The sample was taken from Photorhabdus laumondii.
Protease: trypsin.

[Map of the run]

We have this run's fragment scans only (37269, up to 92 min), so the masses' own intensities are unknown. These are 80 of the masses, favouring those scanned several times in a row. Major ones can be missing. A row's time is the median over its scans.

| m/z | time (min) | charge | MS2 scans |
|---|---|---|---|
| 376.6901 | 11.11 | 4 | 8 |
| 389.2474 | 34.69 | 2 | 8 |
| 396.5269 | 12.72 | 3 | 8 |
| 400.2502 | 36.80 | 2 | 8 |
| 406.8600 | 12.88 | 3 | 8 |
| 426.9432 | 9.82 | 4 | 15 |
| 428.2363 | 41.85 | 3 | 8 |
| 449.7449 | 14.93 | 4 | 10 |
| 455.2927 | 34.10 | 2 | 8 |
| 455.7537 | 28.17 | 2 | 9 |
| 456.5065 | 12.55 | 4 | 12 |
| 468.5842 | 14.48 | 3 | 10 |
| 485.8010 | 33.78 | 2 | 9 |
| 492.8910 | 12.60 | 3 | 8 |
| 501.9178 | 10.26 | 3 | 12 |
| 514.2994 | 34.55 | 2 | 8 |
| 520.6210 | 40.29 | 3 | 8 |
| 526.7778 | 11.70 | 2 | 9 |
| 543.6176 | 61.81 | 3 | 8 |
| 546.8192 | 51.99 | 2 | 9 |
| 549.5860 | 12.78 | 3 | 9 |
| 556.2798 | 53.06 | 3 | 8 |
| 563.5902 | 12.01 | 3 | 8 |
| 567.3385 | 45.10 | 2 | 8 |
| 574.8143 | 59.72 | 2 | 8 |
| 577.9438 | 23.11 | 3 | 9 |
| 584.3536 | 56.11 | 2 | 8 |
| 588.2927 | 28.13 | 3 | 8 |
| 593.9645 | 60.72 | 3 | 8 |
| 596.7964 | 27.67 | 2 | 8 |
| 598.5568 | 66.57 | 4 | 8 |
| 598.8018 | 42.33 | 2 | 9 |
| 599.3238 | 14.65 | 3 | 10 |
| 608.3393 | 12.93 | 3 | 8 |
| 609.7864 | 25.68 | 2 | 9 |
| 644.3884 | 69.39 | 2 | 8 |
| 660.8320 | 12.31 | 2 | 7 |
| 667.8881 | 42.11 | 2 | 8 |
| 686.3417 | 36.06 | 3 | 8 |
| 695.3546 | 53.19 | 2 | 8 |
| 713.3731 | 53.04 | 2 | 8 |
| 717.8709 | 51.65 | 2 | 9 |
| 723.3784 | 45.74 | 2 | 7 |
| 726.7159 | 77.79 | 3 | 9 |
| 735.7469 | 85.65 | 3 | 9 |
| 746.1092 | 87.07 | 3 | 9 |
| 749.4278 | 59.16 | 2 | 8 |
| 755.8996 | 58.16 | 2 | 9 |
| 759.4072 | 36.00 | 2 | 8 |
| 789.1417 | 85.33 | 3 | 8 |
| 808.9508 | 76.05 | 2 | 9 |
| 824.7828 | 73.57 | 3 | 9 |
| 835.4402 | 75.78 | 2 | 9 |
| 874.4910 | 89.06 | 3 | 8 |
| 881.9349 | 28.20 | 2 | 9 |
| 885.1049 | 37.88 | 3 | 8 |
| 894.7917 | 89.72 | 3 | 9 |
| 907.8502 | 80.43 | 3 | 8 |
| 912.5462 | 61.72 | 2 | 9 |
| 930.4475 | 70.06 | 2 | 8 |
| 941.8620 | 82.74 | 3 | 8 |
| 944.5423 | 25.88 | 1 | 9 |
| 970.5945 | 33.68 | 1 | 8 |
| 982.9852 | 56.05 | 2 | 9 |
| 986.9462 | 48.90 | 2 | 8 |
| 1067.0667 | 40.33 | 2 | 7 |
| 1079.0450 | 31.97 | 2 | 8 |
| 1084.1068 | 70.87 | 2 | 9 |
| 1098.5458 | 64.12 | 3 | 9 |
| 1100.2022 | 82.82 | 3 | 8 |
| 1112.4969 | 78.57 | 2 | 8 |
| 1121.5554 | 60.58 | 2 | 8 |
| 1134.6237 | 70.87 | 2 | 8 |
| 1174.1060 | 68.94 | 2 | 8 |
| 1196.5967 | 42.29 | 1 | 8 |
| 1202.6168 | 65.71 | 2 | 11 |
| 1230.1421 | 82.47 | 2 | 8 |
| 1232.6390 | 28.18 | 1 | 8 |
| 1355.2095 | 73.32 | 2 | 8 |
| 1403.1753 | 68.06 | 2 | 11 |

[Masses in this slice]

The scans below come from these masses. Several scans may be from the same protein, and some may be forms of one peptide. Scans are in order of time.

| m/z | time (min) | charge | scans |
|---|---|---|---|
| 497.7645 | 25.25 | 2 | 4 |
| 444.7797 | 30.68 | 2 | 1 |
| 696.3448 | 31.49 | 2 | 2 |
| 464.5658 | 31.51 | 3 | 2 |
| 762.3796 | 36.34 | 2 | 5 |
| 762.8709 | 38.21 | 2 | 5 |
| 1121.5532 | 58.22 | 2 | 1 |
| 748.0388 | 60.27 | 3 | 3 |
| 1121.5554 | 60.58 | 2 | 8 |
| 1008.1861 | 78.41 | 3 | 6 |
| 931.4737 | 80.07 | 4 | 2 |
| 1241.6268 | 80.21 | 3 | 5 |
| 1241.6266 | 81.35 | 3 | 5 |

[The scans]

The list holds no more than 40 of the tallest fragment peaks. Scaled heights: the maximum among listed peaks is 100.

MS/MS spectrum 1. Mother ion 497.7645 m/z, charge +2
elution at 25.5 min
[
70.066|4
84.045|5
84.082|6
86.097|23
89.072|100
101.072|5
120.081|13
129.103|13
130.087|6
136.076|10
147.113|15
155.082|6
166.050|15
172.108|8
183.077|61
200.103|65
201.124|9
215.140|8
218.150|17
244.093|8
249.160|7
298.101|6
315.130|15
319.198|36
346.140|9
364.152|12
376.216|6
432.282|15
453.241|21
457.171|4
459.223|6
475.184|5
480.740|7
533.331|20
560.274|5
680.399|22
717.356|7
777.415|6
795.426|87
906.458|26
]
Rank 1: AQDFTLTAK (99%)
Fragment ions:
| m/z | ion |
|---|---|
| 795.43 | y7 |
| 200.10 | b2 |
| 183.08 | b2-NH3 |
| 319.20 | y3 |
| 906.46 | y8-NH3 |
| 86.10 | immonium L/I |
| 680.40 | y6 |
| 453.24 | y8-H2O++ |
| 533.33 | y5 |
| 218.15 | y2 |
| 147.11 | y1 |
| 432.28 | y4 |
| 315.13 | b3 |
| 129.10 | y1-H2O |
| 120.08 | immonium F |
| 364.15 | internal DFT |
| 346.14 | internal DFT-H2O |
| 201.12 | y2-NH3 |
| 172.11 | a2 |
| 244.09 | internal QD |
| 215.14 | internal TL |
| 130.09 | y1-NH3 |
| 84.08 | immonium K-NH3 |
| 777.42 | y7-H2O |
| 298.10 | b3-NH3 |
| 101.07 | immonium Q |
| 84.05 | immonium Q-NH3 |

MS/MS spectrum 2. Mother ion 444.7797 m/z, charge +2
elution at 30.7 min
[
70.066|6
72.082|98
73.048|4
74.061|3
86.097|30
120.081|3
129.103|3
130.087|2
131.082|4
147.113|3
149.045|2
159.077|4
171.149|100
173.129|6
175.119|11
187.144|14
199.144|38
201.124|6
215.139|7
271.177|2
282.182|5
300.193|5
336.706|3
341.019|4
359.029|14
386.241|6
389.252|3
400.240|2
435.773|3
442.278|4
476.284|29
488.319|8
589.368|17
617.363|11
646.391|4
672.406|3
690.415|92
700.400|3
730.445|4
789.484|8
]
Rank 1: VVTLSTLR (99%)
Fragment ions:
| m/z | ion |
|---|---|
| 171.15 | a2 |
| 72.08 | immonium V |
| 690.42 | y6 |
| 199.14 | b2 |
| 86.10 | immonium L/I |
| 476.28 | y4 |
| 589.37 | y5 |
| 187.14 | internal TL-CO |
| 175.12 | y1 |
| 789.48 | y7 |
| 215.14 | internal TL |
| 386.24 | y7-H2O++ |
| 201.12 | internal VT |
| 173.13 | internal VT-CO |
| 300.19 | b3 |
| 282.18 | b3-H2O |
| 74.06 | immonium T |
| 672.41 | y6-H2O |
| 389.25 | y3 |
| 435.77 | parent-H2O++ |
| 336.71 | y6-H2O++ |
| 271.18 | y2-NH3 |

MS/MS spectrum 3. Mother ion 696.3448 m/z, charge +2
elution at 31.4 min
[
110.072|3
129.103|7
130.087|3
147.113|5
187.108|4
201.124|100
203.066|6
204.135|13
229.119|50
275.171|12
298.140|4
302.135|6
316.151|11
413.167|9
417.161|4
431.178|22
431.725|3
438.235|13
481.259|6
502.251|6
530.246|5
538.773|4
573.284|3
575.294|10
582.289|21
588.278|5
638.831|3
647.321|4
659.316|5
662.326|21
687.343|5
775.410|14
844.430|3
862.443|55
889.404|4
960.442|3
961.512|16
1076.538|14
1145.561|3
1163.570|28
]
Rank 1: DLSDVSLSHYAGK (99%)
Fragment ions:
| m/z | ion |
|---|---|
| 201.12 | a2 |
| 862.44 | y8 |
| 229.12 | b2 |
| 1163.57 | y11 |
| 431.18 | b4 |
| 662.33 | y6 |
| 582.29 | y11++ |
| 961.51 | y9 |
| 1076.54 | y10 |
| 775.41 | y7 |
| 204.14 | y2 |
| 438.24 | y4 |
| 275.17 | y3 |
| 316.15 | b3 |
| 575.29 | y5 |
| 413.17 | b4-H2O |
| 129.10 | y1-H2O |
| 481.26 | y9++ |
| 302.14 | internal SDV |
| 203.07 | internal SD |
| 502.25 | a5 |
| 147.11 | y1 |
| 687.34 | parent-H2O++ |
| 530.25 | b5 |
| 298.14 | b3-H2O |
| 538.77 | y10++ |
| 187.11 | y2-NH3 |
| 844.43 | y8-H2O |
| 638.83 | y12++ |
| 573.28 | y11-H2O++ |
| 130.09 | y1-NH3 |
| 1145.56 | y11-H2O |
| 431.73 | y8++ |
| 110.07 | immonium H |

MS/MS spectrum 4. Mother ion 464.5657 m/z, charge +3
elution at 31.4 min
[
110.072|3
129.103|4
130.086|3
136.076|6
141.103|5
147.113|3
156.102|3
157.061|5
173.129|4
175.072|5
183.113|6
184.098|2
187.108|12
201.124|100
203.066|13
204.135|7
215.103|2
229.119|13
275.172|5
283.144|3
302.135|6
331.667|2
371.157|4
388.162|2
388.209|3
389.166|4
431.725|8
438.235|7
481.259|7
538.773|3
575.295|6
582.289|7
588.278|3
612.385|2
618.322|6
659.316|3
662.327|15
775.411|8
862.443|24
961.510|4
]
The same neutral mass as scan 3, at another charge and at about the same time. Shared peaks include that scan's y6, y7, y8, y8++, y9, y9++, y10++ and y11++.
Rank 1: DLSDVSLSHYAGK (99%)
Fragment ions:
| m/z | ion |
|---|---|
| 201.12 | a2 |
| 862.44 | y8 |
| 662.33 | y6 |
| 229.12 | b2 |
| 203.07 | internal SD |
| 187.11 | y2-NH3 |
| 775.41 | y7 |
| 431.73 | y8++ |
| 582.29 | y11++ |
| 438.24 | y4 |
| 481.26 | y9++ |
| 204.14 | y2 |
| 136.08 | immonium Y |
| 575.30 | y5 |
| 302.14 | internal SDV |
| 175.07 | internal SD-CO |
| 275.17 | y3 |
| 129.10 | y1-H2O |
| 961.51 | y9 |
| 389.17 | internal SDVS |
| 147.11 | y1 |
| 110.07 | immonium H |
| 388.21 | y7++ |
| 538.77 | y10++ |
| 130.09 | y1-NH3 |
| 215.10 | internal DV |
| 388.16 | internal SHY |
| 331.67 | y6++ |

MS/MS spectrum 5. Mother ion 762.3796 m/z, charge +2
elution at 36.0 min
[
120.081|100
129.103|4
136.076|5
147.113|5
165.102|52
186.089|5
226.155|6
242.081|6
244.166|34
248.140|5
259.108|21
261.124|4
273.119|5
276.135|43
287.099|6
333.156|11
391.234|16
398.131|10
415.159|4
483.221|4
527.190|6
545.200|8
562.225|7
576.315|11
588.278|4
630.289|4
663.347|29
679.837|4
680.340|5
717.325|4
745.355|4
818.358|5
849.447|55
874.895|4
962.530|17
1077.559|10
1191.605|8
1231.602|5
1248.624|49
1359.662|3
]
Rank 1: FQGNDISVSGQFPK (99%)
Fragment ions:
| m/z | ion |
|---|---|
| 120.08 | immonium F |
| 849.45 | y8 |
| 1248.62 | y12 |
| 276.14 | b2 |
| 244.17 | y2 |
| 663.35 | y6 |
| 259.11 | b2-NH3 |
| 962.53 | y9 |
| 391.23 | y3 |
| 576.32 | y5 |
| 333.16 | b3 |
| 1077.56 | y10 |
| 545.20 | b5-NH3 |
| 1191.61 | y11 |
| 562.23 | b5 |
| 287.10 | internal GND |
| 226.16 | y2-H2O |
| 147.11 | y1 |
| 273.12 | internal SGQ |
| 1231.60 | y12-NH3 |
| 680.34 | y13-H2O++ M+1 |
| 248.14 | a2 |
| 186.09 | internal QG |
| 415.16 | internal QGND |
| 679.84 | y13-H2O++ |
| 129.10 | y1-H2O |

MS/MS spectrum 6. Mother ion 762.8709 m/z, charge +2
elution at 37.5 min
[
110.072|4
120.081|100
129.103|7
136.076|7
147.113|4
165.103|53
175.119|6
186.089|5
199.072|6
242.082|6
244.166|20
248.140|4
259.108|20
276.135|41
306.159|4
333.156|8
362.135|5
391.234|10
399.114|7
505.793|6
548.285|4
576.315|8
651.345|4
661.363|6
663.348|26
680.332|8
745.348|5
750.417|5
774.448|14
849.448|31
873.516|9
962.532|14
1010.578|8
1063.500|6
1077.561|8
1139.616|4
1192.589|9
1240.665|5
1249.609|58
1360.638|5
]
Relative to scan 5, the neutral mass is about 0.98 Da heavier. Shared peaks include scan 5's y1, y2, y3, y5, y6, y8, y9 and y10. Shifted by that mass: scan 5's y11 to 1192.59, y12 to 1249.61.
Rank 1: FQGN[Deamidated]DISVSGQFPK (99%)
Fragment ions:
| m/z | ion |
|---|---|
| 120.08 | immonium F |
| 1249.61 | y12 |
| 276.14 | b2 |
| 849.45 | y8 |
| 663.35 | y6 |
| 259.11 | b2-NH3 |
| 244.17 | y2 |
| 962.53 | y9 |
| 391.23 | y3 |
| 1192.59 | y11 |
| 680.33 | y13-H2O++ |
| 1077.56 | y10 |
| 333.16 | b3 |
| 576.32 | y5 |
| 129.10 | y1-H2O |
| 186.09 | internal QG |
| 147.11 | y1 |
| 248.14 | a2 |

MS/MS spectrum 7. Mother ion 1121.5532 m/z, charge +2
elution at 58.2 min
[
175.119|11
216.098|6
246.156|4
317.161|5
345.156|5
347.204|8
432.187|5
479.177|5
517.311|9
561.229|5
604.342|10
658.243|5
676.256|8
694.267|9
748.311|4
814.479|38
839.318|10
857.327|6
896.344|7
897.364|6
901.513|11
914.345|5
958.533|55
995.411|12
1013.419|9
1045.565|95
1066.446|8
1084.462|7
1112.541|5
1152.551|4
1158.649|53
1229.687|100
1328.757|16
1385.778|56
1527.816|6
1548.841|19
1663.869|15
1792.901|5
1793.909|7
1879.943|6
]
Rank 1: GGTFSEDYGVAISGSPLSGLTAR (99%)
Fragment ions:
| m/z | ion |
|---|---|
| 1229.69 | y13 |
| 1045.57 | y11 |
| 1385.78 | y15 |
| 958.53 | y10 |
| 1158.65 | y12 |
| 814.48 | y8 |
| 1548.84 | y16 |
| 1328.76 | y14 |
| 1663.87 | y17 |
| 995.41 | b10-H2O |
| 175.12 | y1 |
| 901.51 | y9 |
| 604.34 | y6 |
| 839.32 | b8-H2O |
| 1013.42 | b10 |
| 517.31 | y5 |
| 694.27 | b7 |
| 676.26 | b7-H2O |
| 347.20 | y3 |
| 1066.45 | b11-H2O |
| 896.34 | b9-H2O |
| 1793.91 | y18 M+1 |
| 1084.46 | b11 |
| 1879.94 | y19 |
| 857.33 | b8 |
| 216.10 | b3 |
| 1792.90 | y18 |
| 561.23 | b6-H2O |
| 914.35 | b9 |
| 345.16 | b4-H2O |
| 432.19 | b5-H2O |
| 1112.54 | parent-H2O++ |
| 479.18 | internal FSED |
| 246.16 | y2 |

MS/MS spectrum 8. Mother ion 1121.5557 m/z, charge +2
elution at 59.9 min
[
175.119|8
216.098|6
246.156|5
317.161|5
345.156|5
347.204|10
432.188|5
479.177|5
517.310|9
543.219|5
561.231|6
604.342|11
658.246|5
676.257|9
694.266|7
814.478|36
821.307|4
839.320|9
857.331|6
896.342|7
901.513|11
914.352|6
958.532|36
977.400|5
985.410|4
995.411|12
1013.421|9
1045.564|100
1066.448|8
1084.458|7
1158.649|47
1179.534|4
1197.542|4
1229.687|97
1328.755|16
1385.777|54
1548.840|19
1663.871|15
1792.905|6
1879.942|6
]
Same precursor as scan 7, but 2 min later. Recurring here: that scan's y12, y13, y14, y15, y16, y17, y18 and y19.
Rank 1: GGTFSEDYGVAISGSPLSGLTAR (99%)
Fragment ions:
| m/z | ion |
|---|---|
| 1045.56 | y11 |
| 1229.69 | y13 |
| 1385.78 | y15 |
| 1158.65 | y12 |
| 814.48 | y8 |
| 958.53 | y10 |
| 1548.84 | y16 |
| 1328.76 | y14 |
| 1663.87 | y17 |
| 995.41 | b10-H2O |
| 901.51 | y9 |
| 604.34 | y6 |
| 347.20 | y3 |
| 839.32 | b8-H2O |
| 517.31 | y5 |
| 676.26 | b7-H2O |
| 1013.42 | b10 |
| 1066.45 | b11-H2O |
| 175.12 | y1 |
| 1084.46 | b11 |
| 694.27 | b7 |
| 896.34 | b9-H2O |
| 216.10 | b3 |
| 561.23 | b6-H2O |
| 914.35 | b9 |
| 857.33 | b8 |
| 1879.94 | y19 |
| 1792.91 | y18 |
| 246.16 | y2 |
| 345.16 | b4-H2O |
| 432.19 | b5-H2O |
| 479.18 | internal FSED |
| 1179.53 | b12-H2O |
| 1197.54 | b12 |

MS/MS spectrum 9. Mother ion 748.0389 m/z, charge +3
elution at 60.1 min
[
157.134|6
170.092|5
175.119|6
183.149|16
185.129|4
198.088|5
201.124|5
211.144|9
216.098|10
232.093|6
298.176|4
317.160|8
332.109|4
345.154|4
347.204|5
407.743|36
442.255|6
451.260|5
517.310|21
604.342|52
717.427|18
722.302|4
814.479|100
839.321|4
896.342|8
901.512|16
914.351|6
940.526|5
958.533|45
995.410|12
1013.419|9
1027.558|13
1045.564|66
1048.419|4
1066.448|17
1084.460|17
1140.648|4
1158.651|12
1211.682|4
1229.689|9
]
Same neutral mass as scan 8, at another charge and at about the same time. Shared peaks include scan 8's y5, y6, y8, y9, y10, y11, y12 and y13.
Rank 1: GGTFSEDYGVAISGSPLSGLTAR (99%)
Fragment ions:
| m/z | ion |
|---|---|
| 814.48 | y8 |
| 1045.56 | y11 |
| 604.34 | y6 |
| 958.53 | y10 |
| 407.74 | y8++ |
| 517.31 | y5 |
| 717.43 | y7 |
| 1084.46 | b11 |
| 1066.45 | b11-H2O |
| 183.15 | internal PL-CO |
| 901.51 | y9 |
| 1027.56 | y11-H2O |
| 1158.65 | y12 |
| 995.41 | b10-H2O |
| 216.10 | b3 |
| 1229.69 | y13 |
| 1013.42 | b10 |
| 211.14 | internal PL |
| 896.34 | b9-H2O |
| 175.12 | y1 |
| 914.35 | b9 |
| 157.13 | internal AI-CO |
| 232.09 | internal SGS |
| 442.26 | y9-H2O++ |
| 347.20 | y3 |
| 201.12 | internal IS |
| 198.09 | b3-H2O |
| 940.53 | y10-H2O |
| 451.26 | y9++ |
| 1211.68 | y13-H2O |
| 185.13 | internal AI |
| 345.15 | b4-H2O |
| 298.18 | internal SPL |
| 332.11 | internal SED |
| 839.32 | b8-H2O |
| 1140.65 | y12-H2O |

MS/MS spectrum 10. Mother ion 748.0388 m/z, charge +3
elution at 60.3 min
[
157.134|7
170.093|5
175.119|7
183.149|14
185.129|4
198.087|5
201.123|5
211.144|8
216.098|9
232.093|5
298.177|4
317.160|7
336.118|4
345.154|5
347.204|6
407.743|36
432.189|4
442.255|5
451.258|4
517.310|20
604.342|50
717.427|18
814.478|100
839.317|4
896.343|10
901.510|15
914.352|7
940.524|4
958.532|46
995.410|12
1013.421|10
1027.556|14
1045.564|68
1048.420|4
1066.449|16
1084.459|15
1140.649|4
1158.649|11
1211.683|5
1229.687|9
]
The same precursor as scan 9 and at about the same time. Recurring here: that scan's y8, y8++, y9, y9++, y10, y11, y12 and y13.
Rank 1: GGTFSEDYGVAISGSPLSGLTAR (99%)
Fragment ions:
| m/z | ion |
|---|---|
| 814.48 | y8 |
| 1045.56 | y11 |
| 604.34 | y6 |
| 958.53 | y10 |
| 407.74 | y8++ |
| 517.31 | y5 |
| 717.43 | y7 |
| 1066.45 | b11-H2O |
| 1084.46 | b11 |
| 901.51 | y9 |
| 1027.56 | y11-H2O |
| 183.15 | internal PL-CO |
| 995.41 | b10-H2O |
| 1158.65 | y12 |
| 1013.42 | b10 |
| 896.34 | b9-H2O |
| 216.10 | b3 |
| 1229.69 | y13 |
| 211.14 | internal PL |
| 914.35 | b9 |
| 157.13 | internal AI-CO |
| 175.12 | y1 |
| 347.20 | y3 |
| 198.09 | b3-H2O |
| 442.26 | y9-H2O++ |
| 345.15 | b4-H2O |
| 1211.68 | y13-H2O |
| 232.09 | internal SGS |
| 201.12 | internal IS |
| 940.52 | y10-H2O |
| 336.12 | internal DYG |
| 839.32 | b8-H2O |
| 185.13 | internal AI |
| 451.26 | y9++ |
| 432.19 | b5-H2O |
| 298.18 | internal SPL |

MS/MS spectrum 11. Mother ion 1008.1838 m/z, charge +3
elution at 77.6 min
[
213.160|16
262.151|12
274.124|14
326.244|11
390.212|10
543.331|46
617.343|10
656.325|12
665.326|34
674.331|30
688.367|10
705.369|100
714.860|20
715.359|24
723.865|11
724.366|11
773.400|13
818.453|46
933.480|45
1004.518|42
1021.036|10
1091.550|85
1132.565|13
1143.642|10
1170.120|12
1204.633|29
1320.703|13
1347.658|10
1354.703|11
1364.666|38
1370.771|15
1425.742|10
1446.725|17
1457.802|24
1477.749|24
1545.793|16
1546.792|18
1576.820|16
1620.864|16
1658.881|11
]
Rank 1: KFNQVASDLENTVVLC[Carbamidomethyl]ISADLPFAQSR (99%)
Fragment ions:
| m/z | ion |
|---|---|
| 705.37 | y6 |
| 1091.55 | y10 |
| 818.45 | y7 |
| 933.48 | y8 |
| 1004.52 | y9 |
| 1364.67 | y12 |
| 665.33 | b12-H2O++ |
| 674.33 | b12++ |
| 1204.63 | y11 |
| 715.36 | b13-NH3++ |
| 1477.75 | y13 |
| 714.86 | b13-H2O++ |
| 1546.79 | b14 M+1 |
| 1446.73 | b13 |
| 213.16 | internal VL |
| 1545.79 | b14 |
| 1576.82 | y14 |
| 274.12 | internal LC[Carbamidomethyl] |
| 1132.57 | b10 |
| 773.40 | b14++ |
| 262.15 | y2 |
| 1658.88 | b15 |
| 724.37 | b13++ M+1 |
| 723.87 | b13++ |
| 617.34 | b5 |
| 390.21 | b3 |
| 1347.66 | b12 |

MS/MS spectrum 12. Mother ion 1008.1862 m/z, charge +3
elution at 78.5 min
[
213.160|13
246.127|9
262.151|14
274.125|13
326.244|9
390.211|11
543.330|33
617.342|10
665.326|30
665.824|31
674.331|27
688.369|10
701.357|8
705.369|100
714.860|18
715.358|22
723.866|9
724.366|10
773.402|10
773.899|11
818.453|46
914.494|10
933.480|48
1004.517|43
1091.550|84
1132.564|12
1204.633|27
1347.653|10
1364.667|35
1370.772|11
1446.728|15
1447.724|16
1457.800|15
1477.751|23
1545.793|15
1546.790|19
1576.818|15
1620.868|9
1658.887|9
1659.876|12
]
The same precursor as scan 11. Shared peaks include scan 11's y7, y8, y9, y10, y11, y12, y13 and y14.
Rank 1: KFNQVASDLENTVVLC[Carbamidomethyl]ISADLPFAQSR (99%)
Fragment ions:
| m/z | ion |
|---|---|
| 705.37 | y6 |
| 1091.55 | y10 |
| 933.48 | y8 |
| 818.45 | y7 |
| 1004.52 | y9 |
| 1364.67 | y12 |
| 665.82 | b12-NH3++ |
| 665.33 | b12-H2O++ |
| 1204.63 | y11 |
| 674.33 | b12++ |
| 1477.75 | y13 |
| 715.36 | b13-NH3++ |
| 1546.79 | b14 M+1 |
| 714.86 | b13-H2O++ |
| 1447.72 | y26++ |
| 1545.79 | b14 |
| 1446.73 | b13 |
| 1576.82 | y14 |
| 262.15 | y2 |
| 213.16 | internal VL |
| 274.13 | internal LC[Carbamidomethyl] |
| 1132.56 | b10 |
| 1659.88 | b15 M+1 |
| 773.90 | b14++ M+1 |
| 390.21 | b3 |
| 617.34 | b5 |
| 724.37 | b13++ M+1 |
| 1347.65 | b12 |
| 773.40 | b14++ |
| 723.87 | b13++ |
| 1658.89 | b15 |
| 246.13 | internal LC[Carbamidomethyl]-CO |

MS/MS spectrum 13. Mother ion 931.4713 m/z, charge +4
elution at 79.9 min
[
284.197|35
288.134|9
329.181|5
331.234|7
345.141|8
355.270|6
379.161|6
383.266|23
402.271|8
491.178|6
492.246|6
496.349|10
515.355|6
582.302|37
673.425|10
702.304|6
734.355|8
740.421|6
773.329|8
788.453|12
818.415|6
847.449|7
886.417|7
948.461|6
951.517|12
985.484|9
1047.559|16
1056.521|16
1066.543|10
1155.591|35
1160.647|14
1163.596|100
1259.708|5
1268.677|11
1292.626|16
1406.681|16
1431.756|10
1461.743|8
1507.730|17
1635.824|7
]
Rank 1: AVIVLDESDNVIYSQLVDEITNEPDYDSALAALK (99%)
Fragment ions:
| m/z | ion |
|---|---|
| 1163.60 | y11 |
| 582.30 | y11++ |
| 284.20 | b3 |
| 1155.59 | b11 |
| 383.27 | b4 |
| 1507.73 | y14 |
| 1406.68 | y13 |
| 1056.52 | b10 |
| 951.52 | y9 |
| 788.45 | y8 |
| 1268.68 | b12 |
| 1066.54 | y10 |
| 673.43 | y7 |
| 496.35 | b5 |
| 345.14 | internal TNE |
| 402.27 | y4 |
| 331.23 | y3 |
| 379.16 | internal YSQ |
| 515.36 | y5 |
| 740.42 | b7 |
| 492.25 | internal IYSQ |
| 355.27 | a4 |
| 491.18 | internal PDYD |
| 329.18 | internal SQL |

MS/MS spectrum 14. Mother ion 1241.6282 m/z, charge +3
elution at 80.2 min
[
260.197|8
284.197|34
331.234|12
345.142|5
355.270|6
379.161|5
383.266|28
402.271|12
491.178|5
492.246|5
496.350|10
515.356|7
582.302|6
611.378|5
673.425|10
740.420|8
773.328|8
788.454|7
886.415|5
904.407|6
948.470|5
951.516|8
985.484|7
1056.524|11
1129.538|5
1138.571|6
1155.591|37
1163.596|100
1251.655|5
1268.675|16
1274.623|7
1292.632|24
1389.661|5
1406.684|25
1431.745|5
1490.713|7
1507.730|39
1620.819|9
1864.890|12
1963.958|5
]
Same neutral mass as scan 13, in a different charge state and at about the same time. Recurring here: scan 13's y5, y7, y8, y9, y11, y11++, y13 and y14.
Rank 1: AVIVLDESDNVIYSQLVDEITNEPDYDSALAALK (99%)
Fragment ions:
| m/z | ion |
|---|---|
| 1163.60 | y11 |
| 1507.73 | y14 |
| 1155.59 | b11 |
| 284.20 | b3 |
| 383.27 | b4 |
| 1406.68 | y13 |
| 1292.63 | y12 |
| 1268.68 | b12 |
| 402.27 | y4 |
| 331.23 | y3 |
| 1864.89 | y17 |
| 1056.52 | b10 |
| 673.43 | y7 |
| 496.35 | b5 |
| 1620.82 | y15 |
| 740.42 | b7 |
| 260.20 | y2 |
| 951.52 | y9 |
| 515.36 | y5 |
| 1490.71 | y14-NH3 |
| 1274.62 | y12-H2O |
| 788.45 | y8 |
| 582.30 | y11++ |
| 355.27 | a4 |
| 1138.57 | b11-NH3 |
| 611.38 | b6 |
| 1963.96 | y18 |
| 491.18 | internal PDYD |
| 1431.75 | b13 |
| 379.16 | internal YSQ |
| 492.25 | internal IYSQ |
| 345.14 | internal TNE |
| 1389.66 | y13-NH3 |
| 1251.66 | b12-NH3 |

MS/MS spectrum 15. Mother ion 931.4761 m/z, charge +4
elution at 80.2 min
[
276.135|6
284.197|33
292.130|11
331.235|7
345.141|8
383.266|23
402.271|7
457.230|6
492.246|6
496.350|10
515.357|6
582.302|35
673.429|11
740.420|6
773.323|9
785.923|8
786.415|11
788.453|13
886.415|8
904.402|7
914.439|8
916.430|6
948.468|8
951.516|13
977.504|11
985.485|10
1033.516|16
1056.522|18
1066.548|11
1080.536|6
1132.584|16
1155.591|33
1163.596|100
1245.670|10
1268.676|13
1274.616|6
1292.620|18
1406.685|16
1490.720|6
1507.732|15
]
The same neutral mass as scan 14, at another charge and at about the same time. Shared peaks include that scan's y5, y7, y8, y9, y11, y11++, y13 and y14.
Rank 1: AVIVLDESDNVIYSQLVDEITNEPDYDSALAALK (90%)
Fragment ions:
| m/z | ion |
|---|---|
| 1163.60 | y11 |
| 582.30 | y11++ |
| 1155.59 | b11 |
| 284.20 | b3 |
| 383.27 | b4 |
| 1056.52 | b10 |
| 1406.69 | y13 |
| 1507.73 | y14 |
| 951.52 | y9 |
| 1268.68 | b12 |
| 788.45 | y8 |
| 673.43 | y7 |
| 1066.55 | y10 |
| 496.35 | b5 |
| 345.14 | internal TNE |
| 402.27 | y4 |
| 331.24 | y3 |
| 492.25 | internal IYSQ |
| 515.36 | y5 |
| 740.42 | b7 |
| 457.23 | internal VLDE |

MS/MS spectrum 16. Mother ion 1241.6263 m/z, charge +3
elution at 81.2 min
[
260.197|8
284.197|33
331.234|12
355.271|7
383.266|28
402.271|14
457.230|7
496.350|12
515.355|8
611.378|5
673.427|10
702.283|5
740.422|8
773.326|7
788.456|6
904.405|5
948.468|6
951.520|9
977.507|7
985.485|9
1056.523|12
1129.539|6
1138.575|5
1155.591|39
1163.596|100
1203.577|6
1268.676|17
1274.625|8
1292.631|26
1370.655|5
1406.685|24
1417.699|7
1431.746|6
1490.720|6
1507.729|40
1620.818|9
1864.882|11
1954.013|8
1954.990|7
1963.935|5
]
Same neutral mass as scan 13, in a different charge state. Shared peaks include scan 13's y4, y5, y7, y8, y9, y11, y13 and y14.
Rank 1: AVIVLDESDNVIYSQLVDEITNEPDYDSALAALK (99%)
Fragment ions:
| m/z | ion |
|---|---|
| 1163.60 | y11 |
| 1507.73 | y14 |
| 1155.59 | b11 |
| 284.20 | b3 |
| 383.27 | b4 |
| 1292.63 | y12 |
| 1406.69 | y13 |
| 1268.68 | b12 |
| 402.27 | y4 |
| 331.23 | y3 |
| 496.35 | b5 |
| 1056.52 | b10 |
| 1864.88 | y17 |
| 673.43 | y7 |
| 951.52 | y9 |
| 1620.82 | y15 |
| 1274.63 | y12-H2O |
| 515.36 | y5 |
| 260.20 | y2 |
| 740.42 | b7 |
| 457.23 | internal VLDE |
| 355.27 | a4 |
| 788.46 | y8 |
| 1431.75 | b13 |
| 611.38 | b6 |
| 1138.58 | b11-NH3 |

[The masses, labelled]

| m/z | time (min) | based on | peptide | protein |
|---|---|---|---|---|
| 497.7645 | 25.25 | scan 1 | AQDFTLTAK | tpx |
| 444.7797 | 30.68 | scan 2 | VVTLSTLR | tpx |
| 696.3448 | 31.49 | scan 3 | DLSDVSLSHYAGK | tpx |
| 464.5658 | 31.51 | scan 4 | DLSDVSLSHYAGK | tpx |
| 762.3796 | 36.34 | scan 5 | FQGNDISVSGQFPK | tpx |
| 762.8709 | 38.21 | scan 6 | FQGN[Deamidated]DISVSGQFPK | tpx |
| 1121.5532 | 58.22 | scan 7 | GGTFSEDYGVAISGSPLSGLTAR | tpx |
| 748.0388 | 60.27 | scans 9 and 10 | GGTFSEDYGVAISGSPLSGLTAR | tpx |
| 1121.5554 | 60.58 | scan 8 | GGTFSEDYGVAISGSPLSGLTAR | tpx |
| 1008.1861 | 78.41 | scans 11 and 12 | KFNQVASDLENTVVLC[Carbamidomethyl]ISADLPFAQSR | tpx |
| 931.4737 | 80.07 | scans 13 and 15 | AVIVLDESDNVIYSQLVDEITNEPDYDSALAALK | tpx |
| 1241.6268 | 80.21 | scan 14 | AVIVLDESDNVIYSQLVDEITNEPDYDSALAALK | tpx |
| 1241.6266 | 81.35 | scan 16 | AVIVLDESDNVIYSQLVDEITNEPDYDSALAALK | tpx |

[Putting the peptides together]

- Scans 1, 2, 3, 4, 5, 6, 7, 8, 9, 10, 11, 12, 13, 14, 15 and 16: 7 peptides of Thiol peroxidase (tpx, A0A6L9JIW6). These scans cover residues 7-20, 25-46, 67-93 and 103-167 of its 167 residues.